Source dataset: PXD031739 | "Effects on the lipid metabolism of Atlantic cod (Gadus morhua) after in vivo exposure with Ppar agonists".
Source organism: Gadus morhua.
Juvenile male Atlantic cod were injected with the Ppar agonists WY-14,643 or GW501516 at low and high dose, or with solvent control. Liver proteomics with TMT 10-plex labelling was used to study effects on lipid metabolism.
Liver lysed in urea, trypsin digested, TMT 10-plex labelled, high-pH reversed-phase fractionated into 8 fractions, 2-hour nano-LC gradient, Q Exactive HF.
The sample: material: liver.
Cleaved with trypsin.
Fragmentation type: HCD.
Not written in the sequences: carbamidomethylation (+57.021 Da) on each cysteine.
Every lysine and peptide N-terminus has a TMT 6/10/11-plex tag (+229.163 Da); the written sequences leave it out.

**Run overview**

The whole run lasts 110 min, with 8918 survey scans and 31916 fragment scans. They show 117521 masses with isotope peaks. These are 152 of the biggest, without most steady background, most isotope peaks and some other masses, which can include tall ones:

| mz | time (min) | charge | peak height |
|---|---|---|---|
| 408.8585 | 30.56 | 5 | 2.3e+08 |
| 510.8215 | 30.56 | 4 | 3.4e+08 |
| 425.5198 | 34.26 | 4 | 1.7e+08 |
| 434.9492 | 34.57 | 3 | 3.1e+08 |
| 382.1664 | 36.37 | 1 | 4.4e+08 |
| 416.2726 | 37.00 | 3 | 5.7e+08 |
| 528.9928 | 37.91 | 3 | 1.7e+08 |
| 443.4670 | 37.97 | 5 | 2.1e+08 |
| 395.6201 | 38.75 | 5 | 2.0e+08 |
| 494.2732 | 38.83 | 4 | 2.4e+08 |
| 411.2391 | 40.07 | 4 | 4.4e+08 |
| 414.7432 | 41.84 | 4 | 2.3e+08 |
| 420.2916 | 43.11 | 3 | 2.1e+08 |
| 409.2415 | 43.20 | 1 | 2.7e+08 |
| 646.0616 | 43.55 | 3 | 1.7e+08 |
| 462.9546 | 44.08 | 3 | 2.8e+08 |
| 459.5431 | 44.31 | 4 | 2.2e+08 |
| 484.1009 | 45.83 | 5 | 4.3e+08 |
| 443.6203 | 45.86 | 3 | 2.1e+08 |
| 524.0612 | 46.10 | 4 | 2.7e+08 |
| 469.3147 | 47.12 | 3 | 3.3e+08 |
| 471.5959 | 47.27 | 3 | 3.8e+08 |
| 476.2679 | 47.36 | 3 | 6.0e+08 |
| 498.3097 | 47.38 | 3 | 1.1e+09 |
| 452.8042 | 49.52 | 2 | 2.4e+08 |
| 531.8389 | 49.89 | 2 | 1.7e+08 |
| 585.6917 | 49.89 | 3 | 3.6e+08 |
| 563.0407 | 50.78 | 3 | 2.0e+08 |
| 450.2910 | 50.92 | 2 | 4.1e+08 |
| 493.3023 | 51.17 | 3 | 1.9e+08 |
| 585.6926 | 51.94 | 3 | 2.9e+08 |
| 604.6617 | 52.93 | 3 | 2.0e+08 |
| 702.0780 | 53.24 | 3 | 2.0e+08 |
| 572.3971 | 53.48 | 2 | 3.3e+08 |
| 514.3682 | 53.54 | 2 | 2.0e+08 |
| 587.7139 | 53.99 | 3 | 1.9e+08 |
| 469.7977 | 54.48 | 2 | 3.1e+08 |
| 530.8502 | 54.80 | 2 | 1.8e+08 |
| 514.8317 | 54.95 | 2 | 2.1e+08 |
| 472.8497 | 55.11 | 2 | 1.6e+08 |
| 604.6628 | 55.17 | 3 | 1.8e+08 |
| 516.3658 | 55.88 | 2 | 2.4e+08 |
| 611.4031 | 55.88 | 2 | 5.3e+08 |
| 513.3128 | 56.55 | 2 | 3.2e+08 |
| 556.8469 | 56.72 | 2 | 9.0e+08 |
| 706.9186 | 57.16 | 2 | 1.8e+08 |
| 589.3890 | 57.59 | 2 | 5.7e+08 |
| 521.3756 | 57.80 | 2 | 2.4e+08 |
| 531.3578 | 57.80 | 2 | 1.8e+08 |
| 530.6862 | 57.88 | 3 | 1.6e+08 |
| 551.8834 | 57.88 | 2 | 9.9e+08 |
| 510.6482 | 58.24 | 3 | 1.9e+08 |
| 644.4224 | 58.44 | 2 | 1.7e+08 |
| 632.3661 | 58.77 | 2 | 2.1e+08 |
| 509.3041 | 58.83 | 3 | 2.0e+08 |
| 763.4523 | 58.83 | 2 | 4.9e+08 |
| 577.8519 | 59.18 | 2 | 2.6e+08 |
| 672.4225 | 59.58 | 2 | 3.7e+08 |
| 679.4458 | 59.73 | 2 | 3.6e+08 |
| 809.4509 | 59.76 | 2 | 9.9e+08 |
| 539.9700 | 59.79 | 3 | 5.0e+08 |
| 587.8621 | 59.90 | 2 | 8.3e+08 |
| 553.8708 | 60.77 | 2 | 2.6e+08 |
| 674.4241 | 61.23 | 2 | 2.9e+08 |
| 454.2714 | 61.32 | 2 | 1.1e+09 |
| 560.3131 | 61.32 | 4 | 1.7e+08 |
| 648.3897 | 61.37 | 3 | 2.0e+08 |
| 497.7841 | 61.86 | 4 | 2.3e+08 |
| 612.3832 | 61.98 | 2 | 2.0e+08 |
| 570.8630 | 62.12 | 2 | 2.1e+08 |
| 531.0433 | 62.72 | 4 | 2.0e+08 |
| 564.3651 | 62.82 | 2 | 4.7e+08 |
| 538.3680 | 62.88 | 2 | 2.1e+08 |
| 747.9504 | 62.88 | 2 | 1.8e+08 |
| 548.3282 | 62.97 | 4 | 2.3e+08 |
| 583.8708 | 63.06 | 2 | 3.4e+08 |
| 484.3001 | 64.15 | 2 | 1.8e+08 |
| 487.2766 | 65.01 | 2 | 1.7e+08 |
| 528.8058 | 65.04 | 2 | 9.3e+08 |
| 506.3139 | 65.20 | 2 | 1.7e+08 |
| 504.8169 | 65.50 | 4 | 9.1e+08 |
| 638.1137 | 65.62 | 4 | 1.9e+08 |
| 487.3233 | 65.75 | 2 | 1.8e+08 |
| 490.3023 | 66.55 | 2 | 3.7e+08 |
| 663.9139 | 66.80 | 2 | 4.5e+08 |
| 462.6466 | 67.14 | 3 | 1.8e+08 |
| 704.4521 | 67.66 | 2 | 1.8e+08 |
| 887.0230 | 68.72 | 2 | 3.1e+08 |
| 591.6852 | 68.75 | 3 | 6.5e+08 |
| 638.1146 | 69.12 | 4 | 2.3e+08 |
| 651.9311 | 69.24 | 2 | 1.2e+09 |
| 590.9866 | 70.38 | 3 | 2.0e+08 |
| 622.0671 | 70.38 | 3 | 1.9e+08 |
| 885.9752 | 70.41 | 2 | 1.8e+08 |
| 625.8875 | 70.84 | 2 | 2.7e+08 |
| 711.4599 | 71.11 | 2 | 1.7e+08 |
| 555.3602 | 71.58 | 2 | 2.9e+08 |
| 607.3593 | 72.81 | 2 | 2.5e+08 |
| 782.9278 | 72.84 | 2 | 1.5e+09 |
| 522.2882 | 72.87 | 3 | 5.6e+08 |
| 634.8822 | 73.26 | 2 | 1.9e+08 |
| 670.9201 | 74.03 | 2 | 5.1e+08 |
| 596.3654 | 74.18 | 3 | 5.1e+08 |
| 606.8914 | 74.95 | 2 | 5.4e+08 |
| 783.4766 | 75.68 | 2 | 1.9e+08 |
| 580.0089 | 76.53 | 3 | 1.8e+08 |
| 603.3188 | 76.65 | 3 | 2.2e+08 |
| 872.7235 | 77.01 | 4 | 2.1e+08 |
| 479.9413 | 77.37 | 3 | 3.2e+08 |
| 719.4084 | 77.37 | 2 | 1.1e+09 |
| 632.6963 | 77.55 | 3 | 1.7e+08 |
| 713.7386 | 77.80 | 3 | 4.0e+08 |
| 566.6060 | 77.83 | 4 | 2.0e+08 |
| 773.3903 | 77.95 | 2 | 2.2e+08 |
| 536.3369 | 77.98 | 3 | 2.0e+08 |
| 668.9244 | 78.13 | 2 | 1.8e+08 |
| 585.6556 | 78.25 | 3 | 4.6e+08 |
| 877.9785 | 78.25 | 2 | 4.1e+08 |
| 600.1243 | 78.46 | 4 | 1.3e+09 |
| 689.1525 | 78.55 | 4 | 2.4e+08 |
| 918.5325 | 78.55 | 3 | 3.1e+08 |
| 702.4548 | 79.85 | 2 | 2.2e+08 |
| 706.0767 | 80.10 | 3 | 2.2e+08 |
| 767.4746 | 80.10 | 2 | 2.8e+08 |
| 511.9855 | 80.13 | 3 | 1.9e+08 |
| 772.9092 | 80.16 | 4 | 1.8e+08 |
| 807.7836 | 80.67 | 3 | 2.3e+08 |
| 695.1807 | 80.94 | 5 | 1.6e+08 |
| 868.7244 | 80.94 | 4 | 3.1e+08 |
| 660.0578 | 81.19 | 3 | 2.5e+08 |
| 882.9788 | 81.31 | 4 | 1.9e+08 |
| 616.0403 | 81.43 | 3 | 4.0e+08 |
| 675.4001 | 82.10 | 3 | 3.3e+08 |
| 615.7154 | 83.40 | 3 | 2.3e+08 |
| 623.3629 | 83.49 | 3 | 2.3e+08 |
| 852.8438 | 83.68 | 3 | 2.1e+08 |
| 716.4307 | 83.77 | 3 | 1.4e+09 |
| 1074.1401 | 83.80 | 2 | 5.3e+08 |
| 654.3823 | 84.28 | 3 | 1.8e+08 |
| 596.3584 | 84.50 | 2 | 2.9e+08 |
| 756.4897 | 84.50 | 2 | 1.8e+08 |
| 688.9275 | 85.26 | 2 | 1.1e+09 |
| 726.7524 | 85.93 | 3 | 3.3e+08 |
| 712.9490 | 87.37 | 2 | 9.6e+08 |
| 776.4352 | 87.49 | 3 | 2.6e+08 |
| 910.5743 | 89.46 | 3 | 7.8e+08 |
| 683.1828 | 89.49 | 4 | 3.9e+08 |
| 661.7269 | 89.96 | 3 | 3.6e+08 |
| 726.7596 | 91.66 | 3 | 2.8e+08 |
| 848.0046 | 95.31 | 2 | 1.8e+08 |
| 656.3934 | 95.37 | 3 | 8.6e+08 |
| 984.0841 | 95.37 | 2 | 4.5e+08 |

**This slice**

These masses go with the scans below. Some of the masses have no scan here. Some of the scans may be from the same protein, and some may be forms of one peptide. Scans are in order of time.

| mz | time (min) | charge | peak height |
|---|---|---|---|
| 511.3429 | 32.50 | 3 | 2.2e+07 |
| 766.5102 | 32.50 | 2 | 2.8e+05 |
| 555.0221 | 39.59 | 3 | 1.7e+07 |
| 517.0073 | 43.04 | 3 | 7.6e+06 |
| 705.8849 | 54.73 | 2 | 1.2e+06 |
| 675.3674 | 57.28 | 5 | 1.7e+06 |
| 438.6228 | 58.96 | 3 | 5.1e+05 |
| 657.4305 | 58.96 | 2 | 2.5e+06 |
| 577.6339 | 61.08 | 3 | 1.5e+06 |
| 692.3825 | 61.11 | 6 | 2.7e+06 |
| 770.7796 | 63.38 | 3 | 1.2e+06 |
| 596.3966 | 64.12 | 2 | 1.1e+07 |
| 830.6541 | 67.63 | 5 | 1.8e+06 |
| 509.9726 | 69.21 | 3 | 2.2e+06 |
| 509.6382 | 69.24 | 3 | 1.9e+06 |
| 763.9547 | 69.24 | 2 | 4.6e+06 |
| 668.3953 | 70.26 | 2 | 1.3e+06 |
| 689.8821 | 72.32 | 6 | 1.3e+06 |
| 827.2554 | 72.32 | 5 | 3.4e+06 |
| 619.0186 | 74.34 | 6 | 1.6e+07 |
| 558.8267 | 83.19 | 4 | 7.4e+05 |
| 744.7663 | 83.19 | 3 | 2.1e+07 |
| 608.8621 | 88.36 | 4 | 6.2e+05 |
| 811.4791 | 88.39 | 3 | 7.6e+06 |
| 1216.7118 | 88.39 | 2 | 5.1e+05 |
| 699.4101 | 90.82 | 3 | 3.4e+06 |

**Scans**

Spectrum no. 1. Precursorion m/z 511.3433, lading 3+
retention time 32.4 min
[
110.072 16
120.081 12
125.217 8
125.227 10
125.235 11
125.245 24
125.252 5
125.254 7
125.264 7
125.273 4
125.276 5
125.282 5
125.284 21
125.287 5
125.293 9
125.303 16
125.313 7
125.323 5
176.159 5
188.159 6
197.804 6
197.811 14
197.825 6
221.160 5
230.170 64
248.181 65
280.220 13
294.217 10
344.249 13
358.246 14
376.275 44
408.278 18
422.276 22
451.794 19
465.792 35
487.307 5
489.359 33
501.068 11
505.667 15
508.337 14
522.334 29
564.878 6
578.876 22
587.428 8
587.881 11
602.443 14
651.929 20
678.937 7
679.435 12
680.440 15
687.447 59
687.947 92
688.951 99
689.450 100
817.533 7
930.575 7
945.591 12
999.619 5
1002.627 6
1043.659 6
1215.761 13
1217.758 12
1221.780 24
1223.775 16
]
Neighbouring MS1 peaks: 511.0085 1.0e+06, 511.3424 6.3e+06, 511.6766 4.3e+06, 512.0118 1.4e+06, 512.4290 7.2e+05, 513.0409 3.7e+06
Peak identities:
230.17	whole tag
294.22	b_1++
358.25	b_2++
376.28	y_1+
422.28	b_3++
465.79	b_4++
489.36	y_2+
505.67	precursor-NH3+++
522.33	b_5++
578.88	b_6++
587.43	b_1+
602.44	y_3+
817.53	y_5+
930.58	b_4+
945.59	y_6+
1043.66	b_5+
Match: KQQSLLK, probability 99%
From: 40S ribosomal protein S15 (rps15, A0A8C4ZAR8)

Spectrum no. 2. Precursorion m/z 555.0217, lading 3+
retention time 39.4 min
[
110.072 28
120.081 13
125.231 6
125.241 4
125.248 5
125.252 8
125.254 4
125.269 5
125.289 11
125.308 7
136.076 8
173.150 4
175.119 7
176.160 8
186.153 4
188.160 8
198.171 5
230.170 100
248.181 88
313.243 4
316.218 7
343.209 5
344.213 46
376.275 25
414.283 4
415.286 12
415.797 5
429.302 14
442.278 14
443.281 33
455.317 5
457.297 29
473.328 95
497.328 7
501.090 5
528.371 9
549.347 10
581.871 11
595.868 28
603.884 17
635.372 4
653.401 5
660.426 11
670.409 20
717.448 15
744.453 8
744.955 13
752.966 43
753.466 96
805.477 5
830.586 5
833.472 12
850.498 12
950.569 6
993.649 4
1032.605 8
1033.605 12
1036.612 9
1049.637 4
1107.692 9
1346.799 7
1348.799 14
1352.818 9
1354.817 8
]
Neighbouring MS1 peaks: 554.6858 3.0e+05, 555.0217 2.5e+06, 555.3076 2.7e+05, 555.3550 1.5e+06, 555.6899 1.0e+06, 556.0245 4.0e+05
Peak identities:
136.08	imm Y
230.17	whole tag
316.22	a_1+
344.21	b_1+
376.28	y_1+
415.80	y_3++
429.30	a_2+
455.32	y_2-H2O+
457.30	b_2+
473.33	y_2+
497.33	y_4++
528.37	a_3+
549.35	precursor-NH3+++
595.87	b_6++
603.88	y_6++
635.37	int. NYK
660.43	y_7++
670.41	b_4+
805.48	a_5+
830.59	y_3+
833.47	b_5+
993.65	y_4+
1107.69	y_5+
Match: NIVNYKPK, probability 99%
From: Actinin, alpha 1 (actn1, A0A8C5CSZ9)

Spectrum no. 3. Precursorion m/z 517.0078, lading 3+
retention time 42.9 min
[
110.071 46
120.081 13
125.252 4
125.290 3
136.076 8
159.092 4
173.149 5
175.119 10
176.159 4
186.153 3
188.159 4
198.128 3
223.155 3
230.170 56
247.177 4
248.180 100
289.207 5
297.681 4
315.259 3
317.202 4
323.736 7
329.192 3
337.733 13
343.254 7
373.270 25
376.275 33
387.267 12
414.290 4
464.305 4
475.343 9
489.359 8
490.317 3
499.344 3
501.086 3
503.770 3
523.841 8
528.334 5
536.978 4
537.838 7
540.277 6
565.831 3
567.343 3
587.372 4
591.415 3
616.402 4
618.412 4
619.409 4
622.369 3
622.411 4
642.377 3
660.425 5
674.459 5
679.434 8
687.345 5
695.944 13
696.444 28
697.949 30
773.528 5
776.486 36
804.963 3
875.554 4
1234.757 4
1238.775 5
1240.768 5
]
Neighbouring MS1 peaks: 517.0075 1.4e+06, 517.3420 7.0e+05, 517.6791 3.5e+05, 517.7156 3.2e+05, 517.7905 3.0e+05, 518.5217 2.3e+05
Peak identities:
120.08	imm F
230.17	whole tag
289.21	a_1+
317.20	b_1+
337.73	b_2++
376.28	y_1+
387.27	b_3++
464.31	b_5++
475.34	y_2+
537.84	b_6++
587.37	b_7++
622.41	y_3+
674.46	b_2+
679.43	y_4+
773.53	b_3+
776.49	y_5+
875.55	y_6+
Match: SKVPGFVK, probability 99%
From: Phosphatidylinositol transfer protein beta isoform (A0A8C4ZUC4)

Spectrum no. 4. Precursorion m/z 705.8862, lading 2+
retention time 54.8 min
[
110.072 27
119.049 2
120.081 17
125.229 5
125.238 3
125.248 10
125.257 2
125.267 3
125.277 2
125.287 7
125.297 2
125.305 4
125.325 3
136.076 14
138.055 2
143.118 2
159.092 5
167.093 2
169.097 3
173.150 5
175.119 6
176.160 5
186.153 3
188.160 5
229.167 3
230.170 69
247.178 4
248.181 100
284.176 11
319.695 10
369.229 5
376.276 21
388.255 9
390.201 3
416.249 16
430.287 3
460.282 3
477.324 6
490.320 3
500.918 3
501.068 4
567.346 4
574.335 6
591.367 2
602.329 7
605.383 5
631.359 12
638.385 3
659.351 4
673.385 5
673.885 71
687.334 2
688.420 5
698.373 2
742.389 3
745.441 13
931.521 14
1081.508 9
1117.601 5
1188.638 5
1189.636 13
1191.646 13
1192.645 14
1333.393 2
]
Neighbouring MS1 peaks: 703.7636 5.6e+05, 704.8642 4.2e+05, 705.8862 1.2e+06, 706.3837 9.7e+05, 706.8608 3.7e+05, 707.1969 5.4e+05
Peak identities:
159.09	imm W
230.17	whole tag
376.28	y_1+
388.26	a_1+
416.25	b_1+
477.32	y_2+
574.34	a_2+
602.33	b_2+
605.38	y_3+
631.36	a_3+
659.35	b_3+
673.89	precursor-CH4SO++
688.42	y_4-CH4SO+
742.39	b_4-CH4SO+
745.44	y_5-CH4SO+
931.52	y_6-CH4SO+
Match: WWGM[+15.9949]QTK, probability 85%
From: a variant or close relative of Phosphatidylinositol transfer protein beta isoform (A0A8C4ZUC4)

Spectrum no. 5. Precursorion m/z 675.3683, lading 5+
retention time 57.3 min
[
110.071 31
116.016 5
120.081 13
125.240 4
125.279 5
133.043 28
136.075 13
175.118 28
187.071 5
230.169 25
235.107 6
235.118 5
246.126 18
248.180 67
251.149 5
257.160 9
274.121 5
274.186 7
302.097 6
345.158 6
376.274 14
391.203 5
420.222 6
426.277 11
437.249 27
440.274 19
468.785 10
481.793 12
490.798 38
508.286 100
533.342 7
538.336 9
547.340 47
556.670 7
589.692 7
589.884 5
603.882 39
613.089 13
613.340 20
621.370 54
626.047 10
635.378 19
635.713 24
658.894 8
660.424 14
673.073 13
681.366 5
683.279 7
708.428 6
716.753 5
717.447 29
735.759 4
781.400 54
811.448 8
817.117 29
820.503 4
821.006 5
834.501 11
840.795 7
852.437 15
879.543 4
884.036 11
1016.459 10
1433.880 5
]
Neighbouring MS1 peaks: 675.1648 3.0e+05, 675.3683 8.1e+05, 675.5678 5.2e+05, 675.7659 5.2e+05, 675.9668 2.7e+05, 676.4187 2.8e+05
Peak identities:
110.07	imm H
133.04	imm C(cam)
136.08	imm Y
175.12	y_1+
230.17	whole tag
257.16	y_2-NH3+
274.19	y_2+
302.10	int. GED
345.16	int. ACI
391.20	y_6++
420.22	y_3-NH3+
437.25	y_3+
508.29	y_4+
621.37	y_5+
781.40	y_6+
852.44	y_7+
Match: ARSPVHTILLNPHVHLMGEDAACIAYVR with an M+3 precursor, probability 85%
From: calcium/calmodulin-dependent protein kinase (A0A8C5B449)

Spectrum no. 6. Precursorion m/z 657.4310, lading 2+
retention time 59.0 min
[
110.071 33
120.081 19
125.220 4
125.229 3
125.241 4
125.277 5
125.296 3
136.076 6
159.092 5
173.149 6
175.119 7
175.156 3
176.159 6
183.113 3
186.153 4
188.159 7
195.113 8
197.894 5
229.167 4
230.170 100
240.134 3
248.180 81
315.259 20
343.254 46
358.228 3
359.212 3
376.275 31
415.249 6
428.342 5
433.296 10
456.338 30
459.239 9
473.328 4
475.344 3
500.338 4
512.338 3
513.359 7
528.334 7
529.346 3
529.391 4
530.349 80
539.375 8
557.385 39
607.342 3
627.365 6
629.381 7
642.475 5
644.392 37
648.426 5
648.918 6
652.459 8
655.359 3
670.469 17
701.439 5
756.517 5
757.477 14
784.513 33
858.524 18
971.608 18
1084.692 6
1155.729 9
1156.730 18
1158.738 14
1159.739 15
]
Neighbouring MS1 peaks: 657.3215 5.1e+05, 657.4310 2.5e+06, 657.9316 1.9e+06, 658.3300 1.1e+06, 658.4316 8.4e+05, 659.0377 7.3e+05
Peak identities:
230.17	whole tag
315.26	a_1+
343.25	b_1+
376.28	y_1+
428.34	a_2+
433.30	y_2+
456.34	b_2+
512.34	y_3-H2O+
529.39	a_3+
530.35	y_3+
539.38	b_3-H2O+
557.39	b_3+
627.37	y_4-NH3+
642.48	a_4+
644.39	y_4+
648.43	precursor-H2O++
648.92	precursor-NH3++
652.46	b_4-H2O+
670.47	b_4+
756.52	a_5+
757.48	y_5+
784.51	b_5+
858.52	y_6+
971.61	y_7+
Match: LLTINPGK, probability 99%
From: calcium/calmodulin-dependent protein kinase (A0A8C5B449)

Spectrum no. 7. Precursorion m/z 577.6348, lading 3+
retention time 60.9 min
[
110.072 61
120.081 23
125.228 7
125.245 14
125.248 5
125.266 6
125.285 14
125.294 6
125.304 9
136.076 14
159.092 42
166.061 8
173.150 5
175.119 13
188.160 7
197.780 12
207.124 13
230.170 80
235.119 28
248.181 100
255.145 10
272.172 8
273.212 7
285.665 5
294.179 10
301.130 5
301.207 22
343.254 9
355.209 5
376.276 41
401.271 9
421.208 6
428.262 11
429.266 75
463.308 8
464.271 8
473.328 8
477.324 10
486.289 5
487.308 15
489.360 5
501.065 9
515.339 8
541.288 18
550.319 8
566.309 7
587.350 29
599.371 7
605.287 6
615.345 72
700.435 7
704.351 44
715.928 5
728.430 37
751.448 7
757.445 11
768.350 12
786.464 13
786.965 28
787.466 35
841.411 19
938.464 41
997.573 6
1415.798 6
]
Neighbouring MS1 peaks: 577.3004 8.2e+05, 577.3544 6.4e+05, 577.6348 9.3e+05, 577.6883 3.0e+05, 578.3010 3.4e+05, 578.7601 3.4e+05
Peak identities:
110.07	imm H
136.08	imm Y
159.09	imm W
175.12	y_1+
230.17	whole tag
255.15	y_2-NH3+
272.17	y_2+
273.21	a_1+
301.21	b_1+
355.21	y_3-CH4SO+
401.27	a_2+
429.27	b_2+
541.29	y_4-CH4SO+
587.35	a_3+
605.29	y_4+
615.35	b_3+
700.44	a_4+
704.35	y_5-CH4SO+
728.43	b_4+
768.35	y_5+
841.41	y_6-CH4SO+
938.46	y_7-CH4SO+
Match: AQWLPHYWM[+15.9949]PR with an M+1 precursor, probability 98%
From: Asparagine synthetase [glutamine-hydrolyzing] (ASNS, A0A8C4Z2N3)

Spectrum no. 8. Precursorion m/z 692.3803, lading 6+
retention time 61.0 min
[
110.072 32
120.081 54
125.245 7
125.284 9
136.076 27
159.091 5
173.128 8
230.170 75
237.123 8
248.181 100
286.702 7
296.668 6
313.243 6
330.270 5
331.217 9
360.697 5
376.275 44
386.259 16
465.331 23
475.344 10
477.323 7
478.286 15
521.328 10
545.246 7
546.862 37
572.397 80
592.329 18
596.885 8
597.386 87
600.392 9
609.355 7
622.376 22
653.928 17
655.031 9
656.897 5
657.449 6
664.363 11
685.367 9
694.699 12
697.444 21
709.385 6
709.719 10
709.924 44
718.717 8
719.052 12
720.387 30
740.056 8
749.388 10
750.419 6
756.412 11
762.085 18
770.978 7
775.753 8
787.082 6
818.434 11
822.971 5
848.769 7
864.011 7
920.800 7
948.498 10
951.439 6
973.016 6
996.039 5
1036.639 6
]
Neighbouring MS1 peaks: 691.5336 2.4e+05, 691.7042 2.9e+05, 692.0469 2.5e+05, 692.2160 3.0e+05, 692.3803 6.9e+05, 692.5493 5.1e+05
Peak identities:
110.07	imm H
120.08	imm F
136.08	imm Y
230.17	whole tag
286.70	y_3++
331.22	b_1+
376.28	y_1+
465.33	y_4++
475.34	y_2+
478.29	b_2+
521.33	int. YK
546.86	y_5++
572.40	y_3+
592.33	b_3+
597.39	y_6++
600.39	int. EIK
622.38	int. TYK
653.93	y_7++
697.44	y_8++
709.92	b_8++
720.39	b_4+
770.98	y_9++
822.97	b_10++
864.01	y_11++
948.50	b_6+
Match: TFNQVEIKPEM[+15.9949]CGHYLGEFSITYKPVK with an M+1 precursor, probability 98%
From: 40S ribosomal protein S15 (rps15, A0A8C4ZAR8)

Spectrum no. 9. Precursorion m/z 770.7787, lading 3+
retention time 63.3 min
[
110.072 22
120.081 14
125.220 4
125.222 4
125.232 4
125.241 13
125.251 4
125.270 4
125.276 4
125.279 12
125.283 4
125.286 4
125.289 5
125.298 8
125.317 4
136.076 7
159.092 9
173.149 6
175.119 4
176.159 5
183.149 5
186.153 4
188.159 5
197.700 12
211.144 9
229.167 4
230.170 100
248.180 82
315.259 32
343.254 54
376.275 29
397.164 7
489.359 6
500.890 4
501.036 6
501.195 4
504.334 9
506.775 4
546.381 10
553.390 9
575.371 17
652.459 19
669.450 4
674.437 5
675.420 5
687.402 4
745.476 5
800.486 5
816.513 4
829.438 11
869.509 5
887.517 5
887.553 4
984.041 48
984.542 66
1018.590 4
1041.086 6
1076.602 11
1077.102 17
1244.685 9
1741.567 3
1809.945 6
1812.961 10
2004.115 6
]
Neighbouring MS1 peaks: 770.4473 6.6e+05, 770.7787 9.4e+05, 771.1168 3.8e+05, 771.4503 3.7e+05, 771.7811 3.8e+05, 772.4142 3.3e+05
Peak identities:
230.17	whole tag
315.26	a_1+
343.25	b_1+
376.28	y_1+
504.33	y_2+
553.39	b_3+
575.37	y_3+
652.46	b_4+
674.44	y_4+
745.48	y_5+
816.51	y_6+
829.44	y_13++
887.55	y_7+
984.04	y_16++
984.54	y_16++ M+1
1018.59	y_8+
1244.69	y_10+
Match: LPLVPCRPEMAAAVAQK with an M+1 precursor, probability 99%
From: N-acetylneuraminate lyase (npl, A0A8C4ZQD1)

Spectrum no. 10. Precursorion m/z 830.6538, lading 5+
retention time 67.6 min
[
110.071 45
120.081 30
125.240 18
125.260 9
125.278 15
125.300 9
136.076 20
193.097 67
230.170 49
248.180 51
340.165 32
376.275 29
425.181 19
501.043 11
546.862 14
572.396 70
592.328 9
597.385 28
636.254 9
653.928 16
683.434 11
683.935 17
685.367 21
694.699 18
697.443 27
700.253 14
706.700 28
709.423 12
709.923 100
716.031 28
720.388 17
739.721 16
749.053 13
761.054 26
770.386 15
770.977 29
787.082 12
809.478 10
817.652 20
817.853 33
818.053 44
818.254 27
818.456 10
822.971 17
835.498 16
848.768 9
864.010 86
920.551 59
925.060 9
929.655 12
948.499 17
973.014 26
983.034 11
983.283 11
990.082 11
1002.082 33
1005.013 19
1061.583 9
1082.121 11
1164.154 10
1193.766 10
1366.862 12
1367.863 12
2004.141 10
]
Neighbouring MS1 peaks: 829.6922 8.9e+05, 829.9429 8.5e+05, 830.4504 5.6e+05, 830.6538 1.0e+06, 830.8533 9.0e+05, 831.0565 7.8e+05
Peak identities:
110.07	imm H
120.08	imm F
136.08	imm Y
230.17	whole tag
376.28	y_1+
546.86	y_5++
572.40	y_3+
592.33	b_3+
597.39	y_6++
653.93	y_7++
697.44	y_8++
709.92	b_8++
716.03	b_14+++
720.39	b_4+
770.39	b_15+++
770.98	y_9++
817.65	precursor-CH4SO^5
817.85	precursor-CH4SO^5 M+1
818.05	precursor-CH4SO^5 M+2
818.25	precursor-CH4SO^5 M+3
822.97	b_10++
835.50	y_10++
864.01	y_11++
920.55	y_12++
929.66	y_4+
948.50	b_6+
1002.08	y_13++
1005.01	b_13++
1061.58	b_7+
1193.77	y_6+
Match: TFNQVEIKPEM[+15.9949]CGHYLGEFSITYKPVK with an M+1 precursor, probability 99%
From: 40S ribosomal protein S15 (rps15, A0A8C4ZAR8)

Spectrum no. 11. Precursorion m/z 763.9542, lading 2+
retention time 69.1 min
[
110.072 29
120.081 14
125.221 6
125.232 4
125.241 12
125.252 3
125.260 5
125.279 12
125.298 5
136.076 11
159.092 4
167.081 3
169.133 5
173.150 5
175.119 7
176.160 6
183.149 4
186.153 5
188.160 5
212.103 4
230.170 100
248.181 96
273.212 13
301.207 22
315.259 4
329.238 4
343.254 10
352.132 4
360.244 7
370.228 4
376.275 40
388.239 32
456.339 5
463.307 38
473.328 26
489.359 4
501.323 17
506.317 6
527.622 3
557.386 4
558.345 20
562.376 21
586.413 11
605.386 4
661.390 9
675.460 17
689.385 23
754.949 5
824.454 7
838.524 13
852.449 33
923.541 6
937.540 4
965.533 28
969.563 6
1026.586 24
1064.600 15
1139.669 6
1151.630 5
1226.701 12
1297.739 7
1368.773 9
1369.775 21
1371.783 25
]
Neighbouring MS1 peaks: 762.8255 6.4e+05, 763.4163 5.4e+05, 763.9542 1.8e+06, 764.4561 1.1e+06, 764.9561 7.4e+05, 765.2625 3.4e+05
Peak identities:
136.08	imm Y
230.17	whole tag
273.21	a_1+
301.21	b_1+
352.13	int. GMY
360.24	a_2+
370.23	b_2-H2O+
376.28	y_1+
388.24	b_2+
463.31	y_2+
473.33	a_3+
501.32	b_3+
558.35	b_4+
562.38	y_3+
661.39	a_5+
675.46	y_4+
689.39	b_5+
754.95	precursor-H2O++
824.45	a_6+
838.52	y_5+
852.45	b_6+
937.54	a_7+
965.53	b_7+
969.56	y_6+
1026.59	y_7+
1064.60	b_8+
1139.67	y_8+
1151.63	b_9+
1226.70	y_9+
Match: ASIGMYLVSK, probability 99%
From: Asparagine synthetase [glutamine-hydrolyzing] (ASNS, A0A8C4Z2N3)

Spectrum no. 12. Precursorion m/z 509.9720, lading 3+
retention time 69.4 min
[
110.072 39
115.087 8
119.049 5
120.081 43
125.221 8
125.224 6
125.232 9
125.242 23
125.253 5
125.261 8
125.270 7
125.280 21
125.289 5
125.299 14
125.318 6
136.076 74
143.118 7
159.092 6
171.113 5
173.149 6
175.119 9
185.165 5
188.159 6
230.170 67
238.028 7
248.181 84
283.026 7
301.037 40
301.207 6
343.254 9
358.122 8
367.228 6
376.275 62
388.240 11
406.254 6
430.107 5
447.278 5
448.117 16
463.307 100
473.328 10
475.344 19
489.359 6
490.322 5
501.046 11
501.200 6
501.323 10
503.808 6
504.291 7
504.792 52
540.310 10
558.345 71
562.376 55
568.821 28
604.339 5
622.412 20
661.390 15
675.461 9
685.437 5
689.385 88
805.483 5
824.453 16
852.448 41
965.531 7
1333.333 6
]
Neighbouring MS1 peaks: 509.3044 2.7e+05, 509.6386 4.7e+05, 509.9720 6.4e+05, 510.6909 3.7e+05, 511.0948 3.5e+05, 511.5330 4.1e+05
Peak identities:
136.08	imm Y
143.12	int. IG-CO
171.11	int. IG
230.17	whole tag
301.21	b_1+
376.28	y_1+
388.24	b_2+
463.31	y_2+
473.33	a_3+
501.32	b_3+
504.79	y_7-H2O++
558.35	b_4+
562.38	y_3+
661.39	a_5+
675.46	y_4+
689.39	b_5+
824.45	a_6+
852.45	b_6+
965.53	b_7+
Match: ASIGMYLVSK with an M+1 precursor, probability 99%
From: Asparagine synthetase [glutamine-hydrolyzing] (ASNS, A0A8C4Z2N3)

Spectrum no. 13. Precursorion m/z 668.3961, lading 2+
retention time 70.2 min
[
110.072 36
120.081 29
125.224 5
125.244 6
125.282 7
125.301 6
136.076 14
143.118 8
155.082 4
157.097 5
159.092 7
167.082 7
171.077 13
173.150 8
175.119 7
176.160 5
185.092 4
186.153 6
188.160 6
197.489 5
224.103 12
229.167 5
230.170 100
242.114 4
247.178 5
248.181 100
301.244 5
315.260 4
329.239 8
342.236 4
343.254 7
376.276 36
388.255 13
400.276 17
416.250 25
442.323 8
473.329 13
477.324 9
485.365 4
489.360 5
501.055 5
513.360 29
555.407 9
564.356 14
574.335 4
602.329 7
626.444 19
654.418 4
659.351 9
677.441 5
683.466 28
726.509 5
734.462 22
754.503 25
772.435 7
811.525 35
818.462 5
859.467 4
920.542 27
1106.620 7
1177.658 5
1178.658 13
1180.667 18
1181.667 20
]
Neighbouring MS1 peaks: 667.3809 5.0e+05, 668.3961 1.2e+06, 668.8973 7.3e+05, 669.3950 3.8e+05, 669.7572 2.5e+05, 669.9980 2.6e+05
Peak identities:
159.09	imm W
230.17	whole tag
376.28	y_1+
388.26	a_1+
416.25	b_1+
477.32	y_2+
564.36	y_3+
574.34	a_2+
602.33	b_2+
659.35	b_3+
677.44	y_4+
734.46	y_5+
772.44	b_4+
859.47	b_5+
920.54	y_6+
Match: WWGLSTK, probability 99%
From: Phosphatidylinositol transfer protein beta isoform (A0A8C4ZUC4)

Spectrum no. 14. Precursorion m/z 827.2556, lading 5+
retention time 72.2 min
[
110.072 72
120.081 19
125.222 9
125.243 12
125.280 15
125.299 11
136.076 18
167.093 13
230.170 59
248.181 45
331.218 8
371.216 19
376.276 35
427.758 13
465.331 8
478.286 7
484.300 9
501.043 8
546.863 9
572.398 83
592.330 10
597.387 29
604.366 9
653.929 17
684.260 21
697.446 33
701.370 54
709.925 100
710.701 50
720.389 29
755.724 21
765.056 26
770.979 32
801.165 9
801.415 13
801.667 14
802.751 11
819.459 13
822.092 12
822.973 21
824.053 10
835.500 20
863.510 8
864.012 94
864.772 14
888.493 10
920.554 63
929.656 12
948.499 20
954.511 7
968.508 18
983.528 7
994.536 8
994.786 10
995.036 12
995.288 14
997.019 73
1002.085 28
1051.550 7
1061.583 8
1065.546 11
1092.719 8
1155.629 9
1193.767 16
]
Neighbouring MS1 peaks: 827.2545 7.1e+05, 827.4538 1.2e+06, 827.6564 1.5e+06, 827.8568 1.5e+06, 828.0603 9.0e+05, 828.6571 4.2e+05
Peak identities:
110.07	imm H
120.08	imm F
136.08	imm Y
230.17	whole tag
331.22	b_1+
376.28	y_1+
465.33	y_4++
478.29	b_2+
546.86	y_5++
572.40	y_3+
592.33	b_3+
597.39	y_6++
653.93	y_7++
697.45	y_8++
709.93	b_8++
710.70	b_14+++
720.39	b_4+
765.06	b_15+++
770.98	y_9++
802.75	b_16+++
819.46	b_5+
822.97	b_10++
835.50	y_10++
864.01	y_11++
864.77	b_18+++
888.49	b_11++
920.55	y_12++
929.66	y_4+
948.50	b_6+
968.51	b_12++
997.02	b_13++
1002.09	y_13++
1061.58	b_7+
1065.55	b_14++
1092.72	y_5+
1193.77	y_6+
Match: TFNQVEIKPEMCGHYLGEFSITYKPVK, probability 99%
From: 40S ribosomal protein S15 (rps15, A0A8C4ZAR8)

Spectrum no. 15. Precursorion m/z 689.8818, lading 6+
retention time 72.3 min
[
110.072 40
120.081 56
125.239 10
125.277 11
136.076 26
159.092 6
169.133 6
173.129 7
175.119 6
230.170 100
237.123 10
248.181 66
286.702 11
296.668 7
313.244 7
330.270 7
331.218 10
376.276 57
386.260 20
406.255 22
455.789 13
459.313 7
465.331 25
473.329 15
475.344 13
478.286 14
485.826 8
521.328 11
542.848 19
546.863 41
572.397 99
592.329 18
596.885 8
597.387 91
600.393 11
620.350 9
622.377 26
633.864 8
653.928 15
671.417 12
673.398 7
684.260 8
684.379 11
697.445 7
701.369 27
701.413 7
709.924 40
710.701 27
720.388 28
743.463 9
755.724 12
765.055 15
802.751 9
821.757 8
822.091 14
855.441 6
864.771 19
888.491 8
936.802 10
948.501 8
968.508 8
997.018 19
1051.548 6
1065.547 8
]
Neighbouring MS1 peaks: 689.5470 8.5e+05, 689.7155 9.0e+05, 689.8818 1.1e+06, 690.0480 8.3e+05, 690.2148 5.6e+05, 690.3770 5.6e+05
Peak identities:
110.07	imm H
120.08	imm F
136.08	imm Y
230.17	whole tag
286.70	y_3++
331.22	b_1+
376.28	y_1+
465.33	y_4++
475.34	y_2+
478.29	b_2+
521.33	int. YK
546.86	y_5++
572.40	y_3+
592.33	b_3+
597.39	y_6++
600.39	int. EIK
622.38	int. TYK
653.93	y_7++
697.45	y_8++
701.41	b_8-NH3++
709.92	b_8++
710.70	b_14+++
720.39	b_4+
765.06	b_15+++
802.75	b_16+++
821.76	b_17+++
822.09	b_17+++ M+1
864.77	b_18+++
888.49	b_11++
948.50	b_6+
968.51	b_12++
997.02	b_13++
1065.55	b_14++
Match: TFNQVEIKPEMCGHYLGEFSITYKPVK with an M+2 precursor, probability 99%
From: 40S ribosomal protein S15 (rps15, A0A8C4ZAR8)

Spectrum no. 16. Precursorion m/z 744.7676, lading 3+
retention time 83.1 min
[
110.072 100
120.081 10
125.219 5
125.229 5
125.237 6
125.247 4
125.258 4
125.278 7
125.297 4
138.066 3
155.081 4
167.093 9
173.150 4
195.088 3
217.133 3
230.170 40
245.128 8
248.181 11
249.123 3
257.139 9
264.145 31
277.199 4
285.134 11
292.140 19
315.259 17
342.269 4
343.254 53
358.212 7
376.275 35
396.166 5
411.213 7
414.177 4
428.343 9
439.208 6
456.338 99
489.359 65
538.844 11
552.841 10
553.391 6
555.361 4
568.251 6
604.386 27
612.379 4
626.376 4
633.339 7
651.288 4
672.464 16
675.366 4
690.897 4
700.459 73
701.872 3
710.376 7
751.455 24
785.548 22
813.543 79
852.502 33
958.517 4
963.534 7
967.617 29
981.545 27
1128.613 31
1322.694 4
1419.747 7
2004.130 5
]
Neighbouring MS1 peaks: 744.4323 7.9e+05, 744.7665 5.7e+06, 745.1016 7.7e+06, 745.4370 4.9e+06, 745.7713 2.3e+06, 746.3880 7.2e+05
Peak identities:
110.07	imm H
120.08	imm F
155.08	int. PG
167.09	int. GH-CO
195.09	int. GH
217.13	int. PF-CO
230.17	whole tag
245.13	int. PF
249.12	int. TF
257.14	int. HF-CO
285.13	int. HF
292.14	int. PGH
315.26	a_1+
343.25	b_1+
358.21	int. IPF
376.28	y_1+
396.17	int. HFE-H2O
414.18	int. HFE
428.34	a_2+
439.21	int. PGHF
456.34	b_2+
489.36	y_2+
552.84	b_8++
553.39	b_3+
568.25	int. PGHFE
604.39	y_3+
626.38	b_9++
633.34	y_8++
672.46	a_4+
690.90	b_10++
700.46	b_4+
710.38	y_10++
751.46	y_4+
785.55	a_5+
813.54	b_5+
852.50	y_5+
963.53	y_6-H2O+
967.62	b_7+
981.55	y_6+
1128.61	y_7+
1322.69	y_9+
1419.75	y_10+
Match: IIPFLPGHFETFDLK, probability 99%
From: Asparagine synthetase [glutamine-hydrolyzing] (ASNS, A0A8C4Z2N3)

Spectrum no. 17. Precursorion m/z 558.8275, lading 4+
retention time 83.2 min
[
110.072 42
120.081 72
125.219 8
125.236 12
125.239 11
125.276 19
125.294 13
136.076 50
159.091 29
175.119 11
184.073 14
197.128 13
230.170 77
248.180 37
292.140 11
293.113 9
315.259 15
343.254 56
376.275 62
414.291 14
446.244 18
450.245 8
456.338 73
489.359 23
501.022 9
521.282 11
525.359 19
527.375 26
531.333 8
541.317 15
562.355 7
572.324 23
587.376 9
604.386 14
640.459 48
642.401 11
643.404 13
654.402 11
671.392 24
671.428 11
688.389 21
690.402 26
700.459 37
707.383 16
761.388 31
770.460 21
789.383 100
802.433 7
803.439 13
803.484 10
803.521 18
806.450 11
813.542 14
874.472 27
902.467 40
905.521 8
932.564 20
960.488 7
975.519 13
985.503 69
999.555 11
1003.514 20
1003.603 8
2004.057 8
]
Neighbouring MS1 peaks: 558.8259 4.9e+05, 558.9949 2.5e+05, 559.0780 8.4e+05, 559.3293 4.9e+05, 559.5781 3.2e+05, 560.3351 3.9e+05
Same neutral mass as scan 16, at another charge and at about the same time. Shared peaks include that scan's b_1+, b_2+, b_4+, b_5+, y_1+, y_2+ and y_3+.
Peak identities:
110.07	imm H
120.08	imm F
230.17	whole tag
292.14	int. PGH
315.26	a_1+
343.25	b_1+
376.28	y_1+
456.34	b_2+
489.36	y_2+
604.39	y_3+
700.46	b_4+
813.54	b_5+
Match: IIPFLPGHFETFDLK, probability 99%
From: Asparagine synthetase [glutamine-hydrolyzing] (ASNS, A0A8C4Z2N3)

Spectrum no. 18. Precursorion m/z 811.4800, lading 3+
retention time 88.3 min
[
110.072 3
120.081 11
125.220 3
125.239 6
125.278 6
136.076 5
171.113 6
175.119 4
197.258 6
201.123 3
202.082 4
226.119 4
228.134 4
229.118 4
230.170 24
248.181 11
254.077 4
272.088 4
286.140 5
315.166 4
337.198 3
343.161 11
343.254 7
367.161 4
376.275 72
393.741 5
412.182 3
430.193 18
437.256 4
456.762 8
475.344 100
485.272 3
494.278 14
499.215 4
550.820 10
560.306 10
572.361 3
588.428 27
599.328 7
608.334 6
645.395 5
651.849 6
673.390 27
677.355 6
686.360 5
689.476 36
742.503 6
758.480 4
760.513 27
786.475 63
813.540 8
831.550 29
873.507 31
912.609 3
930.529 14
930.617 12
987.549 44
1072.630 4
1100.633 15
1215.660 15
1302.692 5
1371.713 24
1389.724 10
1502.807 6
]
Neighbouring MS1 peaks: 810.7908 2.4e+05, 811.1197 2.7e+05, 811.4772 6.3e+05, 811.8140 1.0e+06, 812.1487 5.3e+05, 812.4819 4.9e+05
Peak identities:
171.11	int. GL
201.12	int. LS
202.08	int. SGG
228.13	int. GGL
229.12	int. LD
230.17	whole tag
286.14	int. GLD
315.17	int. LSGG
343.16	int. GGLD
343.25	b_1+
376.28	y_1+
475.34	y_2+
560.31	b_3+
588.43	y_3+
645.40	a_4+
673.39	b_4+
689.48	y_4+
742.50	y_5-H2O+
758.48	a_5+
760.51	y_5+
786.48	b_5+
813.54	y_6-H2O+
831.55	y_6+
873.51	b_6+
912.61	y_7-H2O+
930.53	b_7+
930.62	y_7+
987.55	b_8+
1100.63	b_9+
1215.66	b_10+
1302.69	b_11+
1371.71	b_12-H2O+
1389.72	b_12+
1502.81	b_13+
Match: IGCLLSGGLDSSLVAATLVK, probability 99%
From: Asparagine synthetase [glutamine-hydrolyzing] (ASNS, A0A8C4Z2N3)

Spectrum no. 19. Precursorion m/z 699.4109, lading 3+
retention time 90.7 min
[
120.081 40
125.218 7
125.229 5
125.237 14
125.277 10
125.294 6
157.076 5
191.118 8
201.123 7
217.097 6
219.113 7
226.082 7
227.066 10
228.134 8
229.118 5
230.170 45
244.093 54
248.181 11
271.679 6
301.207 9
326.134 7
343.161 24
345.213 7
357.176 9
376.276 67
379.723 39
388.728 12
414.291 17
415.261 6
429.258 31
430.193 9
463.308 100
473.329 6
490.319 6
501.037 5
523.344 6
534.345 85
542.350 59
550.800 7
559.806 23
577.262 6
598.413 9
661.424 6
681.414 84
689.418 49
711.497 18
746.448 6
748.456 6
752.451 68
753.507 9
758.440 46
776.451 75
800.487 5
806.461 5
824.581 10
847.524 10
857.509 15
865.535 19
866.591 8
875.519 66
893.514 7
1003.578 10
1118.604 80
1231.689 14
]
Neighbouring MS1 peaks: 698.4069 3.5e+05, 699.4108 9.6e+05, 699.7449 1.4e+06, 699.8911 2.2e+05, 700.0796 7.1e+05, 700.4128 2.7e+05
Peak identities:
120.08	imm F
191.12	int. AF-CO
201.12	int. DL-CO
219.11	int. AF
228.13	int. VQ
229.12	int. DL
230.17	whole tag
244.09	int. QD
301.21	b_1+
343.16	int. VQD
357.18	int. QDL
376.28	y_1+
414.29	b_2+
430.19	int. SVQD
463.31	y_2+
534.35	y_3+
542.35	b_3+
661.42	a_4+
681.41	y_4+
689.42	b_4+
748.46	a_5+
752.45	y_5+
758.44	b_5-H2O+
776.45	b_5+
847.52	y_6-H2O+
857.51	b_6-H2O+
865.54	y_6+
875.52	b_6+
1003.58	b_7+
1118.60	b_8+
1231.69	b_9+
Match: ALQFSVQDLLAFASK, probability 99%
From: N-acetylneuraminate lyase (npl, A0A8C4ZQD1)

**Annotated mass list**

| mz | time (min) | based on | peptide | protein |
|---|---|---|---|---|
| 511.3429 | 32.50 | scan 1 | KQQSLLK | rps15 |
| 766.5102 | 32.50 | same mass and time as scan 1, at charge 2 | KQQSLLK | rps15 |
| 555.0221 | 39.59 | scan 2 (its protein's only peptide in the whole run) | NIVNYKPK | actn1 (rests on one peptide) |
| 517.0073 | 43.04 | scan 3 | SKVPGFVK | Phosphatidylinositol transfer protein beta isoform (A0A8C4ZUC4) |
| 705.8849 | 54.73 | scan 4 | WWGM[+15.9949]QTK | a variant or close relative of Phosphatidylinositol transfer protein beta isoform (A0A8C4ZUC4) |
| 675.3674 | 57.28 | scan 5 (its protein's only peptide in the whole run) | ARSPVHTILLNPHVHLMGEDAACIAYVR with an M+3 precursor | calcium/calmodulin-dependent protein kinase (A0A8C5B449) (rests on one peptide) |
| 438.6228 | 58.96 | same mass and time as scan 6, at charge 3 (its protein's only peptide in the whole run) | LLTINPGK | calcium/calmodulin-dependent protein kinase (A0A8C5B449) (rests on one peptide) |
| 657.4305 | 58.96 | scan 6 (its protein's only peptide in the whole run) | LLTINPGK | calcium/calmodulin-dependent protein kinase (A0A8C5B449) (rests on one peptide) |
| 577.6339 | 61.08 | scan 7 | AQWLPHYWM[+15.9949]PR with an M+1 precursor | ASNS |
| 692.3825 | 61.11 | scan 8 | TFNQVEIKPEM[+15.9949]CGHYLGEFSITYKPVK with an M+1 precursor | rps15 |
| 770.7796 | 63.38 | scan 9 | LPLVPCRPEMAAAVAQK with an M+1 precursor | npl |
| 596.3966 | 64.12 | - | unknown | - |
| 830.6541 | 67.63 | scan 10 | TFNQVEIKPEM[+15.9949]CGHYLGEFSITYKPVK with an M+1 precursor | rps15 |
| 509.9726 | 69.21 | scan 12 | ASIGMYLVSK with an M+1 precursor | ASNS |
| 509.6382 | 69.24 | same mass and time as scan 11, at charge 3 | ASIGMYLVSK | ASNS |
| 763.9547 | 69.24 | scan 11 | ASIGMYLVSK | ASNS |
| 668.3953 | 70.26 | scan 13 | WWGLSTK | Phosphatidylinositol transfer protein beta isoform (A0A8C4ZUC4) |
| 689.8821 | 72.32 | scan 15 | TFNQVEIKPEMCGHYLGEFSITYKPVK with an M+2 precursor | rps15 |
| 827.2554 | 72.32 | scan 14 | TFNQVEIKPEMCGHYLGEFSITYKPVK | rps15 |
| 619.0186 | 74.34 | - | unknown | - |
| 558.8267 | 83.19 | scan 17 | IIPFLPGHFETFDLK | ASNS |
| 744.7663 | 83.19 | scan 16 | IIPFLPGHFETFDLK | ASNS |
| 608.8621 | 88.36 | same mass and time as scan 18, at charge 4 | IGCLLSGGLDSSLVAATLVK | ASNS |
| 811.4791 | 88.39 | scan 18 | IGCLLSGGLDSSLVAATLVK | ASNS |
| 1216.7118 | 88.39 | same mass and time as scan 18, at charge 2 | IGCLLSGGLDSSLVAATLVK | ASNS |
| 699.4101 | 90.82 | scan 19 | ALQFSVQDLLAFASK | npl |

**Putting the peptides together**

- Scans 1, 8, 10, 14 and 15: 2 peptides of 40S ribosomal protein S15 (rps15, A0A8C4ZAR8). These scans cover residues 52-58 and 101-127 of its 145 residues.
- Scans 3, 4 and 13: 3 peptides of Phosphatidylinositol transfer protein beta isoform (A0A8C4ZUC4) or of its close relatives.
- Scans 5 and 6: 2 peptides of calcium/calmodulin-dependent protein kinase (A0A8C5B449). These scans cover residues 249-256 and 480-507 of its 552 residues.
- Scans 7, 11, 12, 16, 17 and 18: 4 peptides of Asparagine synthetase [glutamine-hydrolyzing] (ASNS, A0A8C4Z2N3). These scans cover residues 177-191, 254-273, 342-351 and 531-541 of its 564 residues.
- Scans 9 and 19: 2 peptides of N-acetylneuraminate lyase (npl, A0A8C4ZQD1). These scans cover residues 267-281 and 306-322 of its 335 residues.